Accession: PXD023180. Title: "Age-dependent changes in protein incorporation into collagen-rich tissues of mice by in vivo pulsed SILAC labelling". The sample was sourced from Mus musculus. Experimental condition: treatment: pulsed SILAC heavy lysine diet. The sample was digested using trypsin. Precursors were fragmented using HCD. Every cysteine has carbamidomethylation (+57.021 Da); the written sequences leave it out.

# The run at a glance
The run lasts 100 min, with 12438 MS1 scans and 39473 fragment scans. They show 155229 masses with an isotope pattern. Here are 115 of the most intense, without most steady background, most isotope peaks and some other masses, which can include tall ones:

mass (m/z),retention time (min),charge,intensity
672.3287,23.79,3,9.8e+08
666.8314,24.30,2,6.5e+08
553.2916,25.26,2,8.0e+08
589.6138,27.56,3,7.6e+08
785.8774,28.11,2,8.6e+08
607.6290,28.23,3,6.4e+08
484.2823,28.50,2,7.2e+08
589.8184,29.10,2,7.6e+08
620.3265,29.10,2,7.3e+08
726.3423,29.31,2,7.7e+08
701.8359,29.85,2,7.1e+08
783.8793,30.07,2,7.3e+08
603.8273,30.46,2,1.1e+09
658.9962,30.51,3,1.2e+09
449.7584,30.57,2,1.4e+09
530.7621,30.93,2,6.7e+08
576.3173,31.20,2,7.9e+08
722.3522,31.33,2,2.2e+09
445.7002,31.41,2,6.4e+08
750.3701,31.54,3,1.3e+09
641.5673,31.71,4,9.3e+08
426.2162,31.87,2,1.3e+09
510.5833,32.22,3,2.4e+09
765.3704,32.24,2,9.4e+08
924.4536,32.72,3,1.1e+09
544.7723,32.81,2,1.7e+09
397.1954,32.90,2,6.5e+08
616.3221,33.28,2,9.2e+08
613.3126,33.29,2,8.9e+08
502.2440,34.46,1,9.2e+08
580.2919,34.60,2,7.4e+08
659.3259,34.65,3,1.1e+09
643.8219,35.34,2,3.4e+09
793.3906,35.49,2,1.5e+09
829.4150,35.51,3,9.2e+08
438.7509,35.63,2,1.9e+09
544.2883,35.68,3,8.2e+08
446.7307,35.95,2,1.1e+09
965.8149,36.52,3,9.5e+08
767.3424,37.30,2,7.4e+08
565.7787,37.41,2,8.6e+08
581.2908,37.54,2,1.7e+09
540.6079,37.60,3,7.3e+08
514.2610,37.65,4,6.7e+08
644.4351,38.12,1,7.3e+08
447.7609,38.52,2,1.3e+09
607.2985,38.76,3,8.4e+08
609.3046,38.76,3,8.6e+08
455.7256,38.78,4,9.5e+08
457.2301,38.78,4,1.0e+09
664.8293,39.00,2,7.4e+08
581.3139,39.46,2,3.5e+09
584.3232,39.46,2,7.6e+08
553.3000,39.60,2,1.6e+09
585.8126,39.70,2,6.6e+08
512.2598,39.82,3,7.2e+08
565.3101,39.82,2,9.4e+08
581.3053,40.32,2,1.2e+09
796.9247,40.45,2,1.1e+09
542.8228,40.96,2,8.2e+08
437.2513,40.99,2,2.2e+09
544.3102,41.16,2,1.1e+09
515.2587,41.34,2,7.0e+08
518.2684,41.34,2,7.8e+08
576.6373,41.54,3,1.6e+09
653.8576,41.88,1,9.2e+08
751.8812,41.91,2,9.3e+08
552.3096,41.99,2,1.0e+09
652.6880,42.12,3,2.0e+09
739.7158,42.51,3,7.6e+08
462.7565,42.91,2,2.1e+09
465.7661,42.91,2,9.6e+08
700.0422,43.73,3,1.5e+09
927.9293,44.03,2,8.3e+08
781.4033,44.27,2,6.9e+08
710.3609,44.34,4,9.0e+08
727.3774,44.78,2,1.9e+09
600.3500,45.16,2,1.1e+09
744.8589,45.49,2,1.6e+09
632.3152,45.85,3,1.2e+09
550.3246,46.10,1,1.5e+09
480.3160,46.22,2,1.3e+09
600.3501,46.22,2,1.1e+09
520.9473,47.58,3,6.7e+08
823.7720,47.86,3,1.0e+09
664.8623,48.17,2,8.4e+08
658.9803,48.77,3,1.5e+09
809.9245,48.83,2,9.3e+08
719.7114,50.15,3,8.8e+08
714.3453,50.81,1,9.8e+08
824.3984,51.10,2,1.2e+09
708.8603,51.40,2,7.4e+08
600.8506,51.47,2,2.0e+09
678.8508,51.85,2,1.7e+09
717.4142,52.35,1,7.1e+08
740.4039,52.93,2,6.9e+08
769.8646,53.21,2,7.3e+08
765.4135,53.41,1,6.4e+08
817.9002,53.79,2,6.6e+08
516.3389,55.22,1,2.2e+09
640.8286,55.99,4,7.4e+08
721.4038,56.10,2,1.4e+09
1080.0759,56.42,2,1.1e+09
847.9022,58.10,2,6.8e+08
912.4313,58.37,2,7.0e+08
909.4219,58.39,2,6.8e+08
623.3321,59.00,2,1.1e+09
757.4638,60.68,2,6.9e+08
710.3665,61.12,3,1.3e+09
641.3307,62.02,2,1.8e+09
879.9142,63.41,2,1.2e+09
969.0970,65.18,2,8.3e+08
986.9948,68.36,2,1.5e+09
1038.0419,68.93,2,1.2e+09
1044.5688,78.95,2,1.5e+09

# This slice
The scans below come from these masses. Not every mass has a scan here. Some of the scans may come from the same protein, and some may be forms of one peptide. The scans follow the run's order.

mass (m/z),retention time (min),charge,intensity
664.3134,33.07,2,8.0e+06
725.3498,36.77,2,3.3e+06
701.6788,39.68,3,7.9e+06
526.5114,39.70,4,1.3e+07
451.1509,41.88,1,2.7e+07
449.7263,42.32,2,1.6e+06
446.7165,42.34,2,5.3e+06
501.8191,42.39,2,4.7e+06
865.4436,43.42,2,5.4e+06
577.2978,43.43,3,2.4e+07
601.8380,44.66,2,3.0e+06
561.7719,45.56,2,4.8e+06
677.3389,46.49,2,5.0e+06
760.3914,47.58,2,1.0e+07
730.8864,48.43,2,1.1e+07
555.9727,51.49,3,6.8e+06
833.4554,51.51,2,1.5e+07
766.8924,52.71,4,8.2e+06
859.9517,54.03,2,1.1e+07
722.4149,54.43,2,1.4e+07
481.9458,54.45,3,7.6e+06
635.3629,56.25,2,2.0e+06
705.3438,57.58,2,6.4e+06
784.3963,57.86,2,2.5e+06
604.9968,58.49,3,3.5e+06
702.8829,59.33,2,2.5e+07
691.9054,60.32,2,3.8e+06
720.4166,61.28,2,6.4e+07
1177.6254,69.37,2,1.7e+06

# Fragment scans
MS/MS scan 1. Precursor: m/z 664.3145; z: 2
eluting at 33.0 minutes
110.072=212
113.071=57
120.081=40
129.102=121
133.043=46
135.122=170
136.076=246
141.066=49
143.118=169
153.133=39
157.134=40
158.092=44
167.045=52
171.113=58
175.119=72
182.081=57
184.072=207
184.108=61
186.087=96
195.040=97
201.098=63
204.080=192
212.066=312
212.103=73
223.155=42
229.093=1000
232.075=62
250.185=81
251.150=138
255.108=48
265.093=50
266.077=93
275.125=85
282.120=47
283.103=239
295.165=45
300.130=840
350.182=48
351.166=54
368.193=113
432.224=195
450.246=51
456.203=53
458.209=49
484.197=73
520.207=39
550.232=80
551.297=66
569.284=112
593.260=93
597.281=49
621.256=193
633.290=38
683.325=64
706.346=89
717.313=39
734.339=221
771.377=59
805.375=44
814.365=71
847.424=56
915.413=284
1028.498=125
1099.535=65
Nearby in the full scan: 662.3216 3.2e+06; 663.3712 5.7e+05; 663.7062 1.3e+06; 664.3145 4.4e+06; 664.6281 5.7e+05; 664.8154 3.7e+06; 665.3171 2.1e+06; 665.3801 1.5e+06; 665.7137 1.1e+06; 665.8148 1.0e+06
Peptide: NNAITMNHHLY, almost certain, 99%
Ions assigned: 229.093 -> b(2); 300.130 -> b(3); 212.066 -> b(2)-NH3; 915.413 -> y(7); 136.076 -> imm. Y; 283.103 -> b(3)-NH3; 110.072 -> imm. H; 432.224 -> y(3); 251.150 -> int(HL); 1028.498 -> y(8); 569.284 -> y(4); 186.087 -> int(NA); 275.125 -> int(HH); 484.197 -> int(TMNH); 814.365 -> y(6); 1099.535 -> y(9); 683.325 -> y(5); 201.098 -> a(2); 182.081 -> y(1); 458.209 -> y(7)^2; 282.120 -> b(3)-H2O; 295.165 -> y(2); 158.092 -> int(NA-CO); 223.155 -> int(HL-CO); 520.207 -> int(MNHH)

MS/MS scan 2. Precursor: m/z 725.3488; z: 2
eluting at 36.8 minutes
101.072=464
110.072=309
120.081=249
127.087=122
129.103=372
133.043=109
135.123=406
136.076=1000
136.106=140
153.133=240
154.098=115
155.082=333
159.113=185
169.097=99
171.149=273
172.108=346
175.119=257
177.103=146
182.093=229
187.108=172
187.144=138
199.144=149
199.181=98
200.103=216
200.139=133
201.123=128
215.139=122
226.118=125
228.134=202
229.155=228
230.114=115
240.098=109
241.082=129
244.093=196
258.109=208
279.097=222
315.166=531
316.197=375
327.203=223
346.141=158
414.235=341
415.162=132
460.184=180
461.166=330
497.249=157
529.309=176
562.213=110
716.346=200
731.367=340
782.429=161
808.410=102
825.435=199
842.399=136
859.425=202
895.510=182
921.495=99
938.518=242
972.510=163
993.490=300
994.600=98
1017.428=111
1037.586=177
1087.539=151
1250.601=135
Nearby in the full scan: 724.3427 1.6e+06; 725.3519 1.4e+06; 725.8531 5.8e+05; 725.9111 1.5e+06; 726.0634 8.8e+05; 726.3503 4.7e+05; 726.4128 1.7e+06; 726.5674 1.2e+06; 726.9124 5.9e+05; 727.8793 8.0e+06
Peptide: QAYDLQSDNVYK(+6), almost certain, 99%
Ions assigned: 136.076 -> imm. Y; 101.072 -> a(1); 135.123 -> y(1)-H2O; 316.197 -> y(2); 172.108 -> a(2); 731.367 -> y(6); 461.166 -> b(4)-NH3; 153.133 -> y(1); 182.093 -> b(2)-H2O; 200.103 -> b(2); 859.425 -> y(7); 716.346 -> parent-H2O^2; 460.184 -> b(4)-H2O; 529.309 -> y(4); 972.510 -> y(8); 346.141 -> b(3)-NH3; 1087.539 -> y(9); 136.106 -> y(1)-NH3; 842.399 -> y(7)-NH3; 1250.601 -> y(10); 1017.428 -> b(9)-H2O

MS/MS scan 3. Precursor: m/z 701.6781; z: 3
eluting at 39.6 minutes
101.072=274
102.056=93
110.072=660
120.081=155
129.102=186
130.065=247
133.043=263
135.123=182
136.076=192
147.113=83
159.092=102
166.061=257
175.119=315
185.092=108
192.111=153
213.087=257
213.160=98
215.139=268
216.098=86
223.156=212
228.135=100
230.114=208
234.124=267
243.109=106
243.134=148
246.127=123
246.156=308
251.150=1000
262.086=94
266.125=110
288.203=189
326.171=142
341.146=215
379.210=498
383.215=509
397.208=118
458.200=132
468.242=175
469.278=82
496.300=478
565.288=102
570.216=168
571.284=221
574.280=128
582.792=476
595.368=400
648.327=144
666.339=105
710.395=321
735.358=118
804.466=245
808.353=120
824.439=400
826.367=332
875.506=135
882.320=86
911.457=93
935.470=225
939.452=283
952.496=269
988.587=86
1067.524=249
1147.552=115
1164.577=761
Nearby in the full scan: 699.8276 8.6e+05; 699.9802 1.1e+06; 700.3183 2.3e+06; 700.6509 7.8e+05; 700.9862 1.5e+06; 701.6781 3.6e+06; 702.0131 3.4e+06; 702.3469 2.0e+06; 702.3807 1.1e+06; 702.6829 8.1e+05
Peptide: LHQWTCLPDQNDVIHAR, almost certain, 99%
Ions assigned: 251.150 -> b(2); 1164.577 -> y(10); 110.072 -> imm. H; 383.215 -> y(3); 379.210 -> b(3); 496.300 -> y(4); 582.792 -> y(10)^2; 595.368 -> y(5); 824.439 -> y(7); 826.367 -> b(6); 710.395 -> y(6); 175.119 -> y(1); 246.156 -> y(2); 939.452 -> b(7); 101.072 -> imm. Q; 952.496 -> y(8); 133.043 -> imm. C(cam); 213.087 -> int(PD); 1067.524 -> y(9); 935.470 -> y(8)-NH3; 341.146 -> int(PDQ); 223.156 -> a(2); 468.242 -> y(8)-NH3^2; 570.216 -> int(PDQND); 192.111 -> y(3)^2; 648.327 -> b(5)-H2O; 326.171 -> int(LPD); 574.280 -> y(10)-NH3^2; 808.353 -> b(6)-H2O; 1147.552 -> y(10)-NH3; 266.125 -> int(HQ); 185.092 -> int(PD-CO); 243.109 -> int(QN); 666.339 -> b(5); 159.092 -> imm. W; 565.288 -> b(4); 213.160 -> int(VI); 262.086 -> int(TC); 911.457 -> a(7)

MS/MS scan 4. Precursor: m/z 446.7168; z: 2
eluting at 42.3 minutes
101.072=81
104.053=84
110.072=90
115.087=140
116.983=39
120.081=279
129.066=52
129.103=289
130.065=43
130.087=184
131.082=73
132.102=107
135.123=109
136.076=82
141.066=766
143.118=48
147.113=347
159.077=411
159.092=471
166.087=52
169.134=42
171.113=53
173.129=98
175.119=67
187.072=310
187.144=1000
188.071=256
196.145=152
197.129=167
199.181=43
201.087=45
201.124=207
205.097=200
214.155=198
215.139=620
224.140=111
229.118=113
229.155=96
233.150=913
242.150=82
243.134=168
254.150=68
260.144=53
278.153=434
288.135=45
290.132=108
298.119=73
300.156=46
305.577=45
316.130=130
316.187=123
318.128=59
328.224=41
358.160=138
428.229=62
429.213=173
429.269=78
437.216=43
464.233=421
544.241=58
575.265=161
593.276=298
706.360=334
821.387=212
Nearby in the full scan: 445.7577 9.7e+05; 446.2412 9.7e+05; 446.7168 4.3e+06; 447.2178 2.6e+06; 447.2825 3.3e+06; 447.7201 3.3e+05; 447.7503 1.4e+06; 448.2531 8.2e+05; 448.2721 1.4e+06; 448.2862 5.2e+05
Peptide: ADLEWMK, almost certain, 99%
Ions assigned: 159.092 -> imm. W; 278.153 -> y(2); 464.233 -> y(3); 159.077 -> a(2); 147.113 -> y(1); 706.360 -> y(5); 187.072 -> b(2); 593.276 -> y(4); 129.103 -> y(1)-H2O; 821.387 -> y(6); 130.087 -> y(1)-NH3; 429.213 -> int(LEW); 575.265 -> y(4)-H2O; 358.160 -> int(DLE); 104.053 -> imm. M; 544.241 -> int(DLEW); 260.144 -> y(2)-H2O; 300.156 -> b(3); 288.135 -> y(4)-H2O^2

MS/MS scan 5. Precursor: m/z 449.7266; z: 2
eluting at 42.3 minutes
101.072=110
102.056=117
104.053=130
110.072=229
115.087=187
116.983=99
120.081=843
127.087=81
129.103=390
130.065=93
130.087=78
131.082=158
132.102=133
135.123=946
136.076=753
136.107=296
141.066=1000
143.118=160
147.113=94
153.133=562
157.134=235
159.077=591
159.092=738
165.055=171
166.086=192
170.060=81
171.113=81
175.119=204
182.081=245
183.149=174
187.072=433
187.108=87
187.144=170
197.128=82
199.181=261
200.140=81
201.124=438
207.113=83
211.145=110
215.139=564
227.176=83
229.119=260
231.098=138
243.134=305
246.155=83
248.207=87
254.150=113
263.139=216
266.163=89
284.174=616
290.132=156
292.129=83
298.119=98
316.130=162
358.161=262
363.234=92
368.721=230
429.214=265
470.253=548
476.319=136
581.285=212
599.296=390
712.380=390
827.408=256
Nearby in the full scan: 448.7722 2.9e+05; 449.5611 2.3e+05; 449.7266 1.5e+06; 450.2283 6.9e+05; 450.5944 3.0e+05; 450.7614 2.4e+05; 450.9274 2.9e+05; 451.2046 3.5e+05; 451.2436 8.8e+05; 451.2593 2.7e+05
Compared with scan 4, this peptide measures about 6.02 Da heavier. The peaks in common include scan 4's b(2). Shifted by that mass: scan 4's y(1) to 153.133, y(2) to 284.174, y(3) to 470.253, y(4) to 599.296, y(5) to 712.380.
Peptide: ADLEWMK(+6), almost certain, 99%
Ions assigned: 135.123 -> y(1)-H2O; 159.092 -> imm. W; 284.174 -> y(2); 159.077 -> a(2); 153.133 -> y(1); 470.253 -> y(3); 187.072 -> b(2); 599.296 -> y(4); 712.380 -> y(5); 136.107 -> y(1)-NH3; 429.214 -> int(LEW); 358.161 -> int(DLE); 827.408 -> y(6); 581.285 -> y(4)-H2O; 104.053 -> imm. M; 102.056 -> imm. E; 266.163 -> y(2)-H2O

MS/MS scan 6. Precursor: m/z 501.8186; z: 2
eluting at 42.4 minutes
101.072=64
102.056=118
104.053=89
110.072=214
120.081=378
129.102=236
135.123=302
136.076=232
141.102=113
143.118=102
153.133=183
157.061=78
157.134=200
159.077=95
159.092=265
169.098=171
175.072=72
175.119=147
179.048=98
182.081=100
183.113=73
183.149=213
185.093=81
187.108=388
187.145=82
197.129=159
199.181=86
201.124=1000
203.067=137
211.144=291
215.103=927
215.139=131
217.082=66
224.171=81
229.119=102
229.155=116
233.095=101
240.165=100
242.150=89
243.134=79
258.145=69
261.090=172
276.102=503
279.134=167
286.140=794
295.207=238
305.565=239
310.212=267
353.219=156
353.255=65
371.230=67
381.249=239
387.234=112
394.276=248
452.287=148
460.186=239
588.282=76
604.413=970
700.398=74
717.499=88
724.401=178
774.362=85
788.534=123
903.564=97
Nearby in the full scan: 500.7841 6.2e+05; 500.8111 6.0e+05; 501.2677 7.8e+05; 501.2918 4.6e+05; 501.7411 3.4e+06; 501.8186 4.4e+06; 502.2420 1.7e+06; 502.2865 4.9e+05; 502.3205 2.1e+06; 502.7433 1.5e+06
Peptide: VDAIPIVAAK(+6), almost certain, 99%
Ions assigned: 604.413 -> y(6); 215.103 -> b(2); 286.140 -> b(3); 187.108 -> a(2); 135.123 -> y(1)-H2O; 310.212 -> int(PIV); 394.276 -> y(4); 381.249 -> int(PIVA); 295.207 -> y(3); 153.133 -> y(1); 452.287 -> y(9)^2; 788.534 -> y(8); 903.564 -> y(9); 242.150 -> int(VAA); 717.499 -> y(7); 224.171 -> y(2); 258.145 -> a(3)

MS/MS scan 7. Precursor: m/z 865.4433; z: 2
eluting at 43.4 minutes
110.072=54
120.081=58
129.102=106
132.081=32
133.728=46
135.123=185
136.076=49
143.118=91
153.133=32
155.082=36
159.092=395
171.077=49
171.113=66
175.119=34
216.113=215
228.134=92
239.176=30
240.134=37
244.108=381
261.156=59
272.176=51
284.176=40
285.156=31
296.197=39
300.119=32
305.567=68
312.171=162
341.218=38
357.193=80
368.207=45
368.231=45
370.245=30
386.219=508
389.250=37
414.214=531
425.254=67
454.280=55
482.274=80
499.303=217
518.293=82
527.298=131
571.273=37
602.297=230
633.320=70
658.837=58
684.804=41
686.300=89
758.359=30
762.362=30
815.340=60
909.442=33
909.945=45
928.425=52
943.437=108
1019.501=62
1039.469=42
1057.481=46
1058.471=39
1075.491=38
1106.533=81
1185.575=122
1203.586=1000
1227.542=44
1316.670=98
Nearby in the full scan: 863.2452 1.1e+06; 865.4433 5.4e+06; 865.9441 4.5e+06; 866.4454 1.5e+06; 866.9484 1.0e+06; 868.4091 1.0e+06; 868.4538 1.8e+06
Peptide: GIGWIPSGSLEDEKNK, almost certain, 99%
Ions assigned: 1203.586 -> y(11); 414.214 -> b(4); 386.219 -> a(4); 159.092 -> imm. W; 244.108 -> int(GW); 602.297 -> y(11)^2; 499.303 -> a(5); 216.113 -> int(GW-CO); 527.298 -> b(5); 1185.575 -> y(11)-H2O; 129.102 -> y(1)-H2O; 1316.670 -> y(12); 228.134 -> b(3); 143.118 -> a(2); 518.293 -> y(4); 1106.533 -> y(10); 357.193 -> int(IGW); 633.320 -> y(5); 171.113 -> b(2); 1019.501 -> y(9); 261.156 -> y(2); 658.837 -> y(12)^2; 571.273 -> int(PSGSLE); 389.250 -> y(3); 762.362 -> y(6)

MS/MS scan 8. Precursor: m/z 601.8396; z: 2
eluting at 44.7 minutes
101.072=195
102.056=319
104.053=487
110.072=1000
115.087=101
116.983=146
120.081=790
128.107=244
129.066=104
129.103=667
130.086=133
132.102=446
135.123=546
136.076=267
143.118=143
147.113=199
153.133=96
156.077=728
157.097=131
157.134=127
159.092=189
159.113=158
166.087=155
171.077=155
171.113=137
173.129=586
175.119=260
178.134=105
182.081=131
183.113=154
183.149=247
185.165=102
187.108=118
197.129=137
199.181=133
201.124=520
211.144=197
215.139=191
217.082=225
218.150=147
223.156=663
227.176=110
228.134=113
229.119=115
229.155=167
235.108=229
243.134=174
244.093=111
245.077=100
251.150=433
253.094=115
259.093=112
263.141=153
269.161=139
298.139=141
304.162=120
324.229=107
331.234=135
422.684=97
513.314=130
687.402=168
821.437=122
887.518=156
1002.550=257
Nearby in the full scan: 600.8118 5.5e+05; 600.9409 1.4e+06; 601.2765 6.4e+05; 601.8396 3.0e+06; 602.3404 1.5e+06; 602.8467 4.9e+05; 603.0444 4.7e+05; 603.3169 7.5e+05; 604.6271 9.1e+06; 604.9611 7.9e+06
Peptide: VTDSLEQVLAK, highly likely, 90%
Ions assigned: 129.103 -> y(1)-H2O; 173.129 -> a(2); 201.124 -> b(2); 102.056 -> imm. E; 1002.550 -> y(9); 147.113 -> y(1); 101.072 -> imm. Q; 687.402 -> y(6); 887.518 -> y(8); 183.113 -> b(2)-H2O; 218.150 -> y(2); 298.139 -> b(3)-H2O; 331.234 -> y(3); 130.086 -> y(1)-NH3

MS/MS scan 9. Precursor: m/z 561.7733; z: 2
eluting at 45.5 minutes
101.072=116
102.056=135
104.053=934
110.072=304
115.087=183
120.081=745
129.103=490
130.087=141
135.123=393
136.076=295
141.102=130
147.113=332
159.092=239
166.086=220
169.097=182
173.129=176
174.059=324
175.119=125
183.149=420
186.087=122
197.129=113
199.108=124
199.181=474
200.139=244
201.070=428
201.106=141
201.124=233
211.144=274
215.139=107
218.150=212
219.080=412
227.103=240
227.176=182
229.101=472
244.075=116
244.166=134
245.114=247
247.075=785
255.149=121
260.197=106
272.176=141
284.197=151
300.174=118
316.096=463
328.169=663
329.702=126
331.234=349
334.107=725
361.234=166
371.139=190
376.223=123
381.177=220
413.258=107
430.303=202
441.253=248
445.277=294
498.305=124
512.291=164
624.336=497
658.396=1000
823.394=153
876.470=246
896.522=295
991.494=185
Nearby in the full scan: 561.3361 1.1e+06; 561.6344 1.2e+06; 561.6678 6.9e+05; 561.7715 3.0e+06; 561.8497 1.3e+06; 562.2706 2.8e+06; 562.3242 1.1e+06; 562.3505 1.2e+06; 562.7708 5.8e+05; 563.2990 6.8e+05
Peptide: MDSMPMVLAK, almost certain, 99%
Ions assigned: 658.396 -> y(6); 104.053 -> imm. M; 247.075 -> b(2); 334.107 -> b(3); 328.169 -> int(PMV); 129.103 -> y(1)-H2O; 316.096 -> b(3)-H2O; 219.080 -> a(2); 331.234 -> y(3); 147.113 -> y(1); 441.253 -> int(PMVL); 876.470 -> y(8); 200.139 -> y(2)-H2O; 201.124 -> y(2)-NH3; 218.150 -> y(2); 430.303 -> y(4); 991.494 -> y(9); 512.291 -> int(PMVLA); 284.197 -> int(VLA); 130.087 -> y(1)-NH3; 329.702 -> y(6)^2

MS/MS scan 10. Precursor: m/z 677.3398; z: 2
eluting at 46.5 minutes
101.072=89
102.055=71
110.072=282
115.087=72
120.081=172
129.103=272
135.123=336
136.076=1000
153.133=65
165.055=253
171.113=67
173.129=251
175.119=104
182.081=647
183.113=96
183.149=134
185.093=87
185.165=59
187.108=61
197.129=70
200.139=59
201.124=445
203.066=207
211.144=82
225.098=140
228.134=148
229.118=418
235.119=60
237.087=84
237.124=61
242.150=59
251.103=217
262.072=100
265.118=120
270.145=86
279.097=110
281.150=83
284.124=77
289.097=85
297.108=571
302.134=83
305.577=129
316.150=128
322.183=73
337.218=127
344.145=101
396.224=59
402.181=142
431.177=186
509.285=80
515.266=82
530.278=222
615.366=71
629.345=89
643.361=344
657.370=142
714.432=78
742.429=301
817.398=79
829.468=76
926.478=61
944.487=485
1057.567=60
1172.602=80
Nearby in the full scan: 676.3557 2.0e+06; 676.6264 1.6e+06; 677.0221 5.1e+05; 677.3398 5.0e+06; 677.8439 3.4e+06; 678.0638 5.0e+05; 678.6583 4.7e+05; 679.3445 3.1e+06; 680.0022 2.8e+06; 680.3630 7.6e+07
Peptide: KCQILVSDIDY, almost certain, 99%
Ions assigned: 136.076 -> imm. Y; 182.081 -> y(1); 297.108 -> y(2); 944.487 -> b(8); 643.361 -> b(5); 742.429 -> b(6); 530.278 -> b(4); 431.177 -> int(SDID); 402.181 -> int(CQI); 316.150 -> int(SDI); 279.097 -> y(2)-H2O; 344.145 -> int(DID); 101.072 -> imm. Q; 302.134 -> int(VSD); 515.266 -> int(CQIL); 1172.602 -> b(10); 714.432 -> a(6); 284.124 -> int(VSD-H2O); 829.468 -> b(7); 322.183 -> b(5)^2; 615.366 -> a(5); 926.478 -> b(8)-H2O; 1057.567 -> b(9)

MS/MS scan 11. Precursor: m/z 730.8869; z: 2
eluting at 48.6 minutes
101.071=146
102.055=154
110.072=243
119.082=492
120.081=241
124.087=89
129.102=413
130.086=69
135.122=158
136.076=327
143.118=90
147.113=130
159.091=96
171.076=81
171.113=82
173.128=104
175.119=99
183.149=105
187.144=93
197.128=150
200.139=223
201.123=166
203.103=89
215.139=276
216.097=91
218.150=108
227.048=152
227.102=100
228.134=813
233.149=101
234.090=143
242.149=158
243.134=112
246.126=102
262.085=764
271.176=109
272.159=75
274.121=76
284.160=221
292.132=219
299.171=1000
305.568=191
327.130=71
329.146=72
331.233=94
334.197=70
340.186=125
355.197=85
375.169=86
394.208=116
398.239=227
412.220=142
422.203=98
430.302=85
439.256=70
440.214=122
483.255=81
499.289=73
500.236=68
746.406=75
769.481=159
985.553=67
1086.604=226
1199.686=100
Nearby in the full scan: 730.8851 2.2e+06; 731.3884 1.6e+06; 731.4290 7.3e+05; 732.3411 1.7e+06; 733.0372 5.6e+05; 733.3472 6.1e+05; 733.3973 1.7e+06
Peptide: TCITDTPEIVLAK, almost certain, 99%
Ions assigned: 262.085 -> b(2); 129.102 -> y(1)-H2O; 1086.604 -> y(10); 200.139 -> y(2)-H2O; 201.123 -> y(2)-NH3; 769.481 -> y(7); 102.055 -> imm. E; 234.090 -> a(2); 147.113 -> y(1); 340.186 -> int(PEI); 218.150 -> y(2); 1199.686 -> y(11); 331.233 -> y(3); 375.169 -> b(3); 430.302 -> y(4); 439.256 -> int(PEIV); 130.086 -> y(1)-NH3; 985.553 -> y(9)

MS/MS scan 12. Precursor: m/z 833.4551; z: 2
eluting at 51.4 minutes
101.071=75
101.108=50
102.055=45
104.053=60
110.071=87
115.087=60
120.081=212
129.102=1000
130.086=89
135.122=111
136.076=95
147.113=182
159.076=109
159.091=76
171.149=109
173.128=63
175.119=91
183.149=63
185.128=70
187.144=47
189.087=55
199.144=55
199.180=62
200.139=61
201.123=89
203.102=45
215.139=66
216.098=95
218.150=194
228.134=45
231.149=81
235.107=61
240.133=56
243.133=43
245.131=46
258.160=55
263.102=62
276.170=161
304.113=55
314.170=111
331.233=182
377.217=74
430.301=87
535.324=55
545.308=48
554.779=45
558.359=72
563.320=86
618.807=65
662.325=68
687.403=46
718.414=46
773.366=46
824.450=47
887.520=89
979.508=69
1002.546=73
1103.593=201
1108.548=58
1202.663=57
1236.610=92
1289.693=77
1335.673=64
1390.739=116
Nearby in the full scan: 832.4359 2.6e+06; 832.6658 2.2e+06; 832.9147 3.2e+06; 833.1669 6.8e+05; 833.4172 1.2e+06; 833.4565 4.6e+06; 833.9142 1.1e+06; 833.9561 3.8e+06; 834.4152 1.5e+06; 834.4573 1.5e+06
Compared with scan 8, this peptide measures about 463.23 Da heavier. The peaks in common include scan 8's y(1), y(2), y(3), y(6), y(8) and y(9).
Peptide: KFTSVTDSLEQVLAK, almost certain, 99%
Ions assigned: 129.102 -> y(1)-H2O; 120.081 -> imm. F; 1103.593 -> y(10); 218.150 -> y(2); 331.233 -> y(3); 147.113 -> y(1); 276.170 -> b(2); 1390.739 -> y(13); 1236.610 -> b(11); 887.520 -> y(8); 130.086 -> y(1)-NH3; 201.123 -> y(2)-NH3; 430.301 -> y(4); 563.320 -> b(5); 1289.693 -> y(12); 101.071 -> imm. Q; 377.217 -> b(3); 1002.546 -> y(9); 558.359 -> y(5); 185.128 -> int(LA); 979.508 -> b(9); 215.139 -> int(LE-CO); 618.807 -> b(11)^2; 1335.673 -> b(12); 200.139 -> y(2)-H2O; 1108.548 -> b(10); 1202.663 -> y(11); 258.160 -> b(2)-H2O; 189.087 -> int(TS); 535.324 -> a(5); 304.113 -> int(TDS); 101.108 -> a(1); 545.308 -> b(5)-H2O; 824.450 -> parent-H2O^2; 687.403 -> y(6); 102.055 -> imm. E; 228.134 -> int(QV); 554.779 -> b(10)^2; 243.133 -> int(LE)

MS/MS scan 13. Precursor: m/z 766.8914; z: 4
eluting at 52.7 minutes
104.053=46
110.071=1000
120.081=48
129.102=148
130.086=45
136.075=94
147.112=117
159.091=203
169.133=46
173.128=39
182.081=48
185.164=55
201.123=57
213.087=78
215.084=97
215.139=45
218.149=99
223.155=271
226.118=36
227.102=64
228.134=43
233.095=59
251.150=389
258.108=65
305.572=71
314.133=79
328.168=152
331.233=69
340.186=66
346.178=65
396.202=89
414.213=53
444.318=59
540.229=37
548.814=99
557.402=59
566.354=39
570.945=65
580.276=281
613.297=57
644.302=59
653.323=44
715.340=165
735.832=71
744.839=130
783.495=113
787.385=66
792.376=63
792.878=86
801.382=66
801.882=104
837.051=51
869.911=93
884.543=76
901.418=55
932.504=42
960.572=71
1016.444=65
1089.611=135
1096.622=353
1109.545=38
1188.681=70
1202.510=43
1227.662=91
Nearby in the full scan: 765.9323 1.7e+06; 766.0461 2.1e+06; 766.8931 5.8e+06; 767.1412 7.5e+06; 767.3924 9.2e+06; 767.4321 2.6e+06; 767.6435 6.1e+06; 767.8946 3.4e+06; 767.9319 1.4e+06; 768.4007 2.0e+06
Peptide: HLYTEAWDADKASIHVMPDTPEILLAK, almost certain, 99%
Ions assigned: 110.071 -> imm. H; 251.150 -> b(2); 1096.622 -> y(10); 580.276 -> b(15)^3; 223.155 -> a(2); 159.091 -> imm. W; 715.340 -> b(6); 328.168 -> int(VMP); 129.102 -> y(1)-H2O; 744.839 -> b(13)^2; 147.112 -> y(1); 783.495 -> y(7); 801.882 -> b(14)^2 iso1; 218.149 -> y(2); 548.814 -> y(10)^2; 136.075 -> imm. Y; 869.911 -> b(15)^2; 1227.662 -> y(11); 396.202 -> b(3)-H2O; 792.878 -> b(14)-H2O^2 iso1; 314.133 -> int(PDT); 213.087 -> int(PD); 884.543 -> y(8); 735.832 -> b(13)-H2O^2; 331.233 -> y(3); 340.186 -> int(PEI); 801.382 -> b(14)^2; 1016.444 -> b(8); 227.102 -> int(PE); 792.376 -> b(14)-H2O^2; 444.318 -> y(4); 644.302 -> b(5); 557.402 -> y(5); 201.123 -> y(2)-NH3; 613.297 -> b(16)^3; 901.418 -> b(7); 414.213 -> b(3); 104.053 -> imm. M; 130.086 -> y(1)-NH3; 1202.510 -> b(10); 566.354 -> int(PEILL); 540.229 -> int(PDTPE)

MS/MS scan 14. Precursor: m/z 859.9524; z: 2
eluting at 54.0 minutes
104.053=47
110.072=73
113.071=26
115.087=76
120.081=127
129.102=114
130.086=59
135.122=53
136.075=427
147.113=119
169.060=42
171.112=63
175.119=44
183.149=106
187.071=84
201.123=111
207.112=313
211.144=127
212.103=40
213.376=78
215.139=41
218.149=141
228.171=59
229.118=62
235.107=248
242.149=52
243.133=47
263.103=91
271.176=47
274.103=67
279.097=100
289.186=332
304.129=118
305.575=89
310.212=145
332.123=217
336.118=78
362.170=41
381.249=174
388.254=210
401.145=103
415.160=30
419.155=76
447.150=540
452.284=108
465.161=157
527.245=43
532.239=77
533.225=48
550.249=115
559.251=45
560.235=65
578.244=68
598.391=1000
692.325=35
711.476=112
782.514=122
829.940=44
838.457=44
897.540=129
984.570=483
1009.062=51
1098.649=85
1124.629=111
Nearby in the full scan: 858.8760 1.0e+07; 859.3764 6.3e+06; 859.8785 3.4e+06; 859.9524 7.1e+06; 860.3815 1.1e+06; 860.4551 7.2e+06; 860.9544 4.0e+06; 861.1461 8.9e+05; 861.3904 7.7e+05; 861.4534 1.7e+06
Peptide: EGYDLR(cit)SDAIPIVAAK, highly likely, 90%
Ions assigned: 598.391 -> y(6); 447.150 -> b(4)-H2O; 984.570 -> y(10); 136.075 -> imm. Y; 289.186 -> y(3); 332.123 -> b(3)-H2O; 388.254 -> y(4); 381.249 -> int(PIVA); 465.161 -> b(4); 310.212 -> int(PIV); 218.149 -> y(2); 897.540 -> y(9); 211.144 -> int(IP); 782.514 -> y(8); 147.113 -> y(1); 550.249 -> a(5); 129.102 -> y(1)-H2O; 711.476 -> y(7); 201.123 -> y(2)-NH3; 1124.629 -> y(11)-NH3; 452.284 -> int(PIVAA); 183.149 -> int(IP-CO); 279.097 -> int(YD); 187.071 -> b(2); 336.118 -> int(GYD); 578.244 -> b(5); 274.103 -> int(SDA); 560.235 -> b(5)-H2O; 171.112 -> int(VA); 229.118 -> int(DL); 130.086 -> y(1)-NH3; 242.149 -> int(VAA); 271.176 -> y(3)-H2O; 169.060 -> b(2)-H2O

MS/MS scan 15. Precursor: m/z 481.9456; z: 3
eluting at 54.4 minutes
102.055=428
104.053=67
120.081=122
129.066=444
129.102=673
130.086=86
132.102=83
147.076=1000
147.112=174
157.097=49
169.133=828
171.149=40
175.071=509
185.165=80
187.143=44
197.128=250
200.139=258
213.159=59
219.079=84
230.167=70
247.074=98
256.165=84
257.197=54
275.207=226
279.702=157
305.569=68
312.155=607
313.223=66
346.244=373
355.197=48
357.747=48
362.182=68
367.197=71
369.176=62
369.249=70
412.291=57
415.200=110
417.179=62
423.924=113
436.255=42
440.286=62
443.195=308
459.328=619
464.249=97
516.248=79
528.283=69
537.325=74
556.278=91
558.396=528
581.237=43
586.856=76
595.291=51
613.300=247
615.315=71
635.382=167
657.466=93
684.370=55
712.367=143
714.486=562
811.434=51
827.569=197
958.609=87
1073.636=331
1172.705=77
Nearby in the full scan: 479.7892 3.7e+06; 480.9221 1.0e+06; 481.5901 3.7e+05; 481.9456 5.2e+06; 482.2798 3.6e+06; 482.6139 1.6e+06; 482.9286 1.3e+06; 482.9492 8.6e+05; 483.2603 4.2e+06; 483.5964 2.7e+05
Peptide: SSPVDMLGVVLAKK, almost certain, 99%
Ions assigned: 147.076 -> a(2); 169.133 -> int(PV-CO); 129.102 -> y(1)-H2O; 459.328 -> y(4); 312.155 -> int(PVD); 714.486 -> y(7); 558.396 -> y(5); 175.071 -> b(2); 346.244 -> y(3); 1073.636 -> y(10); 443.195 -> int(PVDM); 200.139 -> int(AK); 197.128 -> int(PV); 613.300 -> int(PVDMLG); 275.207 -> y(2); 827.569 -> y(8); 147.112 -> y(1); 635.382 -> y(12)^2; 279.702 -> y(5)^2; 423.924 -> y(12)^3; 247.074 -> int(DM); 657.466 -> y(6); 556.278 -> int(PVDML); 958.609 -> y(9); 130.086 -> y(1)-NH3; 256.165 -> int(GVV); 219.079 -> int(DM-CO); 185.165 -> int(VL-CO); 1172.705 -> y(11); 586.856 -> y(11)^2; 537.325 -> y(10)^2; 369.249 -> int(LGVV); 230.167 -> y(4)^2; 104.053 -> imm. M; 313.223 -> int(LAK); 417.179 -> int(DMLG); 213.159 -> int(VL); 412.291 -> int(VLAK); 257.197 -> y(2)-H2O; 157.097 -> int(GV); 357.747 -> y(7)^2

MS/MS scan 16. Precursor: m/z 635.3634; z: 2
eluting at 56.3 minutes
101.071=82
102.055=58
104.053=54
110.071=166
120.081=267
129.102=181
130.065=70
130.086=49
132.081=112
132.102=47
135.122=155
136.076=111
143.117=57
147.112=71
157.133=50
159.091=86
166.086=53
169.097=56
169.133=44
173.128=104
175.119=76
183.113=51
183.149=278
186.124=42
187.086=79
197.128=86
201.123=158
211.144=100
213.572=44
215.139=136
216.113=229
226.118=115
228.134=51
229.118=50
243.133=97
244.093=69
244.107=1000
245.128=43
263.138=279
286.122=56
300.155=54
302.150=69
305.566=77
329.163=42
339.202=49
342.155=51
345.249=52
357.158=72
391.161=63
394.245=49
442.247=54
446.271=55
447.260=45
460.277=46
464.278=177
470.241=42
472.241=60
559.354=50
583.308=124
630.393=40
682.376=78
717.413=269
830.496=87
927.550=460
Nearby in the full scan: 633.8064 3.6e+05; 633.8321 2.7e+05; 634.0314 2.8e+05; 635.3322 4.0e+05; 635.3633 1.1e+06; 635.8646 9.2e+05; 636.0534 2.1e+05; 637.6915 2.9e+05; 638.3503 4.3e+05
Peptide: GWVPIGSLDVVK, almost certain, 99%
Ions assigned: 244.107 -> b(2); 927.550 -> y(9); 717.413 -> y(7); 216.113 -> a(2); 129.102 -> y(1)-H2O; 464.278 -> y(9)^2; 583.308 -> int(PIGSLD); 830.496 -> y(8); 159.091 -> imm. W; 147.112 -> y(1); 345.249 -> y(3); 130.086 -> y(1)-NH3; 460.277 -> y(4)

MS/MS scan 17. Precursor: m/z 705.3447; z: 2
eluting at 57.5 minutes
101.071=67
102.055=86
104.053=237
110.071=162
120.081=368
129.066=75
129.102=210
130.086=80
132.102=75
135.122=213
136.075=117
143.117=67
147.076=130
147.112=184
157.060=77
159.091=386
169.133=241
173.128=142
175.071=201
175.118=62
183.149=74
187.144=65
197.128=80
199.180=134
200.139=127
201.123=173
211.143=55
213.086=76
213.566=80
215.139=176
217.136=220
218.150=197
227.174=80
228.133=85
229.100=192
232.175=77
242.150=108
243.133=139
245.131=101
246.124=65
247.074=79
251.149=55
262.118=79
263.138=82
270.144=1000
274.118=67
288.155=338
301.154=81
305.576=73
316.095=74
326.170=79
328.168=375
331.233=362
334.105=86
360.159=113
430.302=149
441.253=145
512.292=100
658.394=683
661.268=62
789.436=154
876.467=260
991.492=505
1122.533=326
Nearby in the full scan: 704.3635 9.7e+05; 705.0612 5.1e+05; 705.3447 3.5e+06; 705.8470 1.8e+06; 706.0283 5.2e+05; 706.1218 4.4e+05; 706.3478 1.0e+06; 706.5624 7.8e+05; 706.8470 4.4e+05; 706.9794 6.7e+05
Compared with scan 9, the neutral mass is about 287.14 Da heavier. The peaks in common include scan 9's y(1), y(2), y(3), y(4), y(6), y(8) and y(9).
Peptide: SSLMDSMPMVLAK, almost certain, 99%
Ions assigned: 270.144 -> b(3)-H2O; 658.394 -> y(6); 991.492 -> y(9); 328.168 -> int(PMV); 331.233 -> y(3); 288.155 -> b(3); 1122.533 -> y(10); 876.467 -> y(8); 104.053 -> imm. M; 217.136 -> int(LM-CO); 129.102 -> y(1)-H2O; 175.071 -> b(2); 218.150 -> y(2); 229.100 -> int(MP); 147.112 -> y(1); 201.123 -> y(2)-NH3; 789.436 -> y(7); 430.302 -> y(4); 441.253 -> int(PMVL); 147.076 -> a(2); 200.139 -> y(2)-H2O; 360.159 -> int(LMD); 245.131 -> int(LM); 512.292 -> int(PMVLA); 334.105 -> int(MDS); 130.086 -> y(1)-NH3; 247.074 -> int(MD); 157.060 -> b(2)-H2O; 316.095 -> int(MDS-H2O)

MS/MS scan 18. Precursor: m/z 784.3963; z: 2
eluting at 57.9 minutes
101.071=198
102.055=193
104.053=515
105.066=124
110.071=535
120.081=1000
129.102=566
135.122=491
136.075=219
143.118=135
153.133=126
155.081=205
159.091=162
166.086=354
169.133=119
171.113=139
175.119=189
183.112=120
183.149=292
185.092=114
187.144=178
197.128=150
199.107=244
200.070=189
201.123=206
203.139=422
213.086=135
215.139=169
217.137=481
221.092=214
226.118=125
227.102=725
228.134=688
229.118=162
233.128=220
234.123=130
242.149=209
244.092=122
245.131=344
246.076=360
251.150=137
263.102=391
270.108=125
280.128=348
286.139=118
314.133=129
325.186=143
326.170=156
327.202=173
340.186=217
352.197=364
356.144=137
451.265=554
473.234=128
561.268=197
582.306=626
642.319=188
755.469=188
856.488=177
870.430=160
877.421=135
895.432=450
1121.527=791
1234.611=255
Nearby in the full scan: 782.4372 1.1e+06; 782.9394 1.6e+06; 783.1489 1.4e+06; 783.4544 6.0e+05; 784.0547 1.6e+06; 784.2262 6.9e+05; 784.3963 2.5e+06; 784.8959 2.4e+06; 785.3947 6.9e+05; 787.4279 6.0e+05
Peptide: TIHVMPDTPEIMLA, almost certain, 99%
Ions assigned: 1121.527 -> b(10); 582.306 -> b(5); 451.265 -> b(4); 110.071 -> imm. H; 104.053 -> imm. M; 895.432 -> b(8); 203.139 -> y(2); 352.197 -> b(3); 1234.611 -> b(11); 340.186 -> int(PEI); 561.268 -> b(10)^2; 102.055 -> imm. E; 187.144 -> a(2); 215.139 -> b(2); 197.128 -> b(2)-H2O; 877.421 -> b(8)-H2O; 314.133 -> int(PDT)

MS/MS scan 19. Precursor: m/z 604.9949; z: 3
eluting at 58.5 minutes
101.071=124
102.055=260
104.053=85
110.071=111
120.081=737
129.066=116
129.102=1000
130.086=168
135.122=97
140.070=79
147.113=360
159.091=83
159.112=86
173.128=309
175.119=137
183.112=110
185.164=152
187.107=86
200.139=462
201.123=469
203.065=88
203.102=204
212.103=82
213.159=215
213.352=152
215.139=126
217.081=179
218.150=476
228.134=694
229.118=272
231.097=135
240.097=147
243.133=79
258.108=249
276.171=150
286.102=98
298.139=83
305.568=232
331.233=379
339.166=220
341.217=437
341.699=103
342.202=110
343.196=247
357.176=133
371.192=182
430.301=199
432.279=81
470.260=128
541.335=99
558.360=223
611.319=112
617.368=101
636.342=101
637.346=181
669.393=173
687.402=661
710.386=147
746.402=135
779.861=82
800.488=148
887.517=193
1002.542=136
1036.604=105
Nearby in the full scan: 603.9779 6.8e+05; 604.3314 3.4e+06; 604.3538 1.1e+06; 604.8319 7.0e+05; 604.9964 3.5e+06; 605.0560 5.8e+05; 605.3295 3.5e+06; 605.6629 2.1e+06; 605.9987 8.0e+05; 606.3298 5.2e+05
Compared with scan 12, the neutral mass is about 147.07 Da heavier. Recurring here: that scan's y(1), y(2), y(3), y(4), y(5), y(6), y(8) and y(9). Shifted by that mass: that scan's b(5) to 710.386 (b(6) here).
Peptide: FKFTSVTDSLEQVLAK, almost certain, 99%
Ions assigned: 129.102 -> y(1)-H2O; 120.081 -> imm. F; 687.402 -> y(6); 218.150 -> y(2); 201.123 -> y(2)-NH3; 200.139 -> y(2)-H2O; 341.217 -> int(QVL); 331.233 -> y(3); 147.113 -> y(1); 102.055 -> imm. E; 558.360 -> y(5); 339.166 -> int(EQV-H2O); 430.301 -> y(4); 887.517 -> y(8); 371.192 -> int(LEQ); 669.393 -> y(6)-H2O; 130.086 -> y(1)-NH3; 276.171 -> b(2); 800.488 -> y(7); 710.386 -> b(6); 1002.542 -> y(9); 357.176 -> int(EQV); 470.260 -> int(LEQV); 101.071 -> imm. Q; 611.319 -> b(5); 636.342 -> y(12)-H2O^2; 541.335 -> y(5)-NH3

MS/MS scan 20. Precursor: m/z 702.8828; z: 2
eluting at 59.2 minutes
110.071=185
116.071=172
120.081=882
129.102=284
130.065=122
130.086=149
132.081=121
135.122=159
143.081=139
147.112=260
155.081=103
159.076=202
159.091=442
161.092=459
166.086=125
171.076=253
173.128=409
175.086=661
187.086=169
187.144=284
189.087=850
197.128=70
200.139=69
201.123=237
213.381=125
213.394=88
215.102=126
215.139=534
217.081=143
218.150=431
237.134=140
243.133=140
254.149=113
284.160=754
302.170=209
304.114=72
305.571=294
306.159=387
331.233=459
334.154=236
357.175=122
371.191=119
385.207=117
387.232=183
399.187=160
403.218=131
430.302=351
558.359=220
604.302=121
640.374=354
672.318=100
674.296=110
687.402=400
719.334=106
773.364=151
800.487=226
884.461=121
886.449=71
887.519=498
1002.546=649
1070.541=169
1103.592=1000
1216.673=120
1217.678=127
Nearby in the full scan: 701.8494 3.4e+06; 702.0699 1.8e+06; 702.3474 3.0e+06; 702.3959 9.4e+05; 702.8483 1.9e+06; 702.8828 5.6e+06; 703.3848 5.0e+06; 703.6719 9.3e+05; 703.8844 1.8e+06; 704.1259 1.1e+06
Peptide: TSITDSLEQVLAK, almost certain, 99%
Ions assigned: 1103.592 -> y(10); 189.087 -> b(2); 284.160 -> b(3)-H2O; 1002.546 -> y(9); 215.139 -> int(IT); 887.519 -> y(8); 331.233 -> y(3); 161.092 -> a(2); 218.150 -> y(2); 687.402 -> y(6); 430.302 -> y(4); 129.102 -> y(1)-H2O; 187.144 -> int(IT-CO); 147.112 -> y(1); 171.076 -> b(2)-H2O; 201.123 -> y(2)-NH3; 800.487 -> y(7); 558.359 -> y(5); 302.170 -> b(3); 130.086 -> y(1)-NH3; 217.081 -> int(TD); 243.133 -> int(LE); 403.218 -> b(4); 1217.678 -> y(11) iso1; 357.175 -> int(EQV); 1216.673 -> y(11); 371.191 -> int(LEQ); 385.207 -> b(4)-H2O; 304.114 -> int(TDS); 197.128 -> int(IT-H2O); 200.139 -> y(2)-H2O

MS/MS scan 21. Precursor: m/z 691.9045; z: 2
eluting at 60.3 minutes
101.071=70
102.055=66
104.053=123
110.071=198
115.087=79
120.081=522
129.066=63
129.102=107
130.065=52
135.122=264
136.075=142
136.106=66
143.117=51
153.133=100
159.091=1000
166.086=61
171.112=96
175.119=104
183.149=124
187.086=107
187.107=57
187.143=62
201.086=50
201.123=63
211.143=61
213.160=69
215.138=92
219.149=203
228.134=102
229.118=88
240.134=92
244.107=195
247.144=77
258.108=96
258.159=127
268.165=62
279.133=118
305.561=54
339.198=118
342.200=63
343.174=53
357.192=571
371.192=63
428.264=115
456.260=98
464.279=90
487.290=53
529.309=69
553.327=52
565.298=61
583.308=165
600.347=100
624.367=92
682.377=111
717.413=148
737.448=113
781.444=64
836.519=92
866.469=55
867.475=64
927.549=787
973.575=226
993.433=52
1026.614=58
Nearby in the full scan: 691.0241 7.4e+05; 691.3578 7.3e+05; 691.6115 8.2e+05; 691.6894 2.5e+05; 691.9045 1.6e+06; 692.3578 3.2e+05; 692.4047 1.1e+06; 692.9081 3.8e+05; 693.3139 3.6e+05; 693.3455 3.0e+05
Compared with scan 16, the neutral mass is about 113.08 Da heavier. Recurring here: scan 16's y(7), y(9) and y(9)^2. Shifted by that mass: that scan's b(2) to 357.192 (b(3) here).
Peptide: IGWVPIGSLDVVK, about even, 55%
Ions assigned: 159.091 -> imm. W; 927.549 -> y(9); 357.192 -> b(3); 583.308 -> int(PIGSLD); 717.413 -> y(7); 428.264 -> a(4); 129.102 -> y(1)-H2O; 456.260 -> b(4); 171.112 -> b(2); 464.279 -> y(9)^2; 268.165 -> int(PIG); 1026.614 -> y(10); 343.174 -> int(GWV); 143.117 -> a(2)

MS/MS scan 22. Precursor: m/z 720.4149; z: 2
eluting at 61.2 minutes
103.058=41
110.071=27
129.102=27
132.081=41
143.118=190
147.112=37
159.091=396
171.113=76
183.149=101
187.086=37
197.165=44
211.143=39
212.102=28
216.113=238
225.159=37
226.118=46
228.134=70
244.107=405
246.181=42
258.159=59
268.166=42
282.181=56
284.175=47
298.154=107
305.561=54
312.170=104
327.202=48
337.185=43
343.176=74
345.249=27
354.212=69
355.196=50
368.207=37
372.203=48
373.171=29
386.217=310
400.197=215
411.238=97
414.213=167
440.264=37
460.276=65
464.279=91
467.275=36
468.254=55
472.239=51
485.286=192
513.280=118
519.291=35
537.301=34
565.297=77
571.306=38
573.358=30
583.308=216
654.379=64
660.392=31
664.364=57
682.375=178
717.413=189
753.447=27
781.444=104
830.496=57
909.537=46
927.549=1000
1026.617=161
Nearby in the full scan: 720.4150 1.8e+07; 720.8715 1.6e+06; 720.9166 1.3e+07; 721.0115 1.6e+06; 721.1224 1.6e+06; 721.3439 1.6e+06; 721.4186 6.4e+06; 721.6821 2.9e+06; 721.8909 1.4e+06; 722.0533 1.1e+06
Against scan 16, the neutral mass is about 170.10 Da heavier. The peaks in common include scan 16's y(1), y(3), y(4), y(7), y(8), y(9) and y(9)^2. Moved by the same mass: scan 16's b(2) to 414.213 (b(4) here).
Peptide: GIGWVPIGSLDVVK, almost certain, 99%
Ions assigned: 927.549 -> y(9); 244.107 -> int(GW); 159.091 -> imm. W; 386.217 -> a(4); 216.113 -> int(GW-CO); 583.308 -> int(PIGSLD); 485.286 -> a(5); 143.118 -> a(2); 717.413 -> y(7); 414.213 -> b(4); 1026.617 -> y(10); 513.280 -> b(5); 183.149 -> int(PI-CO); 464.279 -> y(9)^2; 171.113 -> b(2); 343.176 -> int(GWV); 228.134 -> b(3); 460.276 -> y(4); 830.496 -> y(8); 355.196 -> int(PIGS); 909.537 -> y(9)-H2O; 246.181 -> y(2); 268.166 -> int(PIG); 211.143 -> int(PI); 147.112 -> y(1); 660.392 -> y(6); 573.358 -> y(5); 373.171 -> int(GSLD); 129.102 -> y(1)-H2O; 345.249 -> y(3)

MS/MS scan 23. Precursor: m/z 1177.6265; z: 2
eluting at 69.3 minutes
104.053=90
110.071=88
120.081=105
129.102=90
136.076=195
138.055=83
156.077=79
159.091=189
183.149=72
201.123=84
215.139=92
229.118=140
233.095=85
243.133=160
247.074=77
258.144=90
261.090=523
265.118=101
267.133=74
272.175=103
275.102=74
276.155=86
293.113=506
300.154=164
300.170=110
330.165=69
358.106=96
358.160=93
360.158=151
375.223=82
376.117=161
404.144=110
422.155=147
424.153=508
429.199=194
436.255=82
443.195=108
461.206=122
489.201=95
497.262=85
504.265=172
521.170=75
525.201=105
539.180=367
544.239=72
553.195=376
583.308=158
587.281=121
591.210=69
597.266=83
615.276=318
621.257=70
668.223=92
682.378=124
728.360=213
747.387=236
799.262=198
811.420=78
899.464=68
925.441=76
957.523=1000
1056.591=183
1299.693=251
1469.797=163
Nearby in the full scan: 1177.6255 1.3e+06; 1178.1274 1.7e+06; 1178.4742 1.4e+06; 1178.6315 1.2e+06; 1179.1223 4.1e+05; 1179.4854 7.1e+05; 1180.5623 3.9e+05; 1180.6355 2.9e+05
Peptide: ADLEWLRGIGWVPIGSVEVEK at M+1, almost certain, 99%
Ions assigned: 957.523 -> y(9); 615.276 -> b(5); 1299.693 -> y(12); 747.387 -> y(7); 728.360 -> b(6); 429.199 -> b(4); 159.091 -> imm. W; 1056.591 -> y(10); 504.265 -> y(4); 300.154 -> b(3); 1469.797 -> y(14); 583.308 -> int(PIGSVE); 587.281 -> a(5); 358.160 -> int(DLE); 129.102 -> y(1)-H2O; 258.144 -> y(2)-H2O; 276.155 -> y(2); 597.266 -> b(5)-H2O; 375.223 -> y(3); 544.239 -> int(DLEW)

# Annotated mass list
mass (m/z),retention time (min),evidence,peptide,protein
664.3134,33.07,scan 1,NNAITMNHHLY,Neb
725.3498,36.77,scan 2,QAYDLQSDNVYK(+6),Neb
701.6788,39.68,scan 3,LHQWTCLPDQNDVIHAR,Neb
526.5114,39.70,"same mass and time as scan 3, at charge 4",LHQWTCLPDQNDVIHAR,Neb
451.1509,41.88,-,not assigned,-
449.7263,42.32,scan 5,ADLEWMK(+6),Neb
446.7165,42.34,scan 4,ADLEWMK,Neb
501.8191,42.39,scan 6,VDAIPIVAAK(+6),Neb
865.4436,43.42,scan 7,GIGWIPSGSLEDEKNK,Neb
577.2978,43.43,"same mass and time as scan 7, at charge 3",GIGWIPSGSLEDEKNK,Neb
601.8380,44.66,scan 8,VTDSLEQVLAK,Neb
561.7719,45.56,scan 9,MDSMPMVLAK,Neb
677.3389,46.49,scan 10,KCQILVSDIDY,Neb
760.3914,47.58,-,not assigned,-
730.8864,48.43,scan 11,TCITDTPEIVLAK,Neb
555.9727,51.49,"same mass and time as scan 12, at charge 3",KFTSVTDSLEQVLAK,Neb
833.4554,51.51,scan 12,KFTSVTDSLEQVLAK,Neb
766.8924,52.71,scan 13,HLYTEAWDADKASIHVMPDTPEILLAK,Neb
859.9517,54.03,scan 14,EGYDLR(cit)SDAIPIVAAK,Neb
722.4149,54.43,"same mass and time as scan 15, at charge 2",SSPVDMLGVVLAKK,Neb
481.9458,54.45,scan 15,SSPVDMLGVVLAKK,Neb
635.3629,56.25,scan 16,GWVPIGSLDVVK,Neb
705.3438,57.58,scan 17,SSLMDSMPMVLAK,Neb
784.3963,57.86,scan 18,TIHVMPDTPEIMLA,Neb
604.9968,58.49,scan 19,FKFTSVTDSLEQVLAK,Neb
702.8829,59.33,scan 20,TSITDSLEQVLAK,Neb
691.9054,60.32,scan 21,IGWVPIGSLDVVK (uncertain),"Neb, if the peptide is right"
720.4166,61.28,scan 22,GIGWVPIGSLDVVK,Neb
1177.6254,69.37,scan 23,ADLEWLRGIGWVPIGSVEVEK at M+1,Neb

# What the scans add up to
- Scans 1, 2, 3, 4, 5, 6, 7, 8, 9, 10, 11, 12, 13, 14, 15, 16, 17, 18, 19, 20, 22 and 23: 21 peptides of Nebulin (Neb, A0A571BF58). These scans cover residues 2596-2609, 2623-2651, 2659-2674, 2695-2718, 2935-2950, 3095-3105, 3145-3158, 3255-3264, 3492-3507, 3624-3630, 3667-3679, 3700-3713, 3867-3887, 3910-3922 and 3931-3957 of its 7523 residues. Scan 21 may belong here too.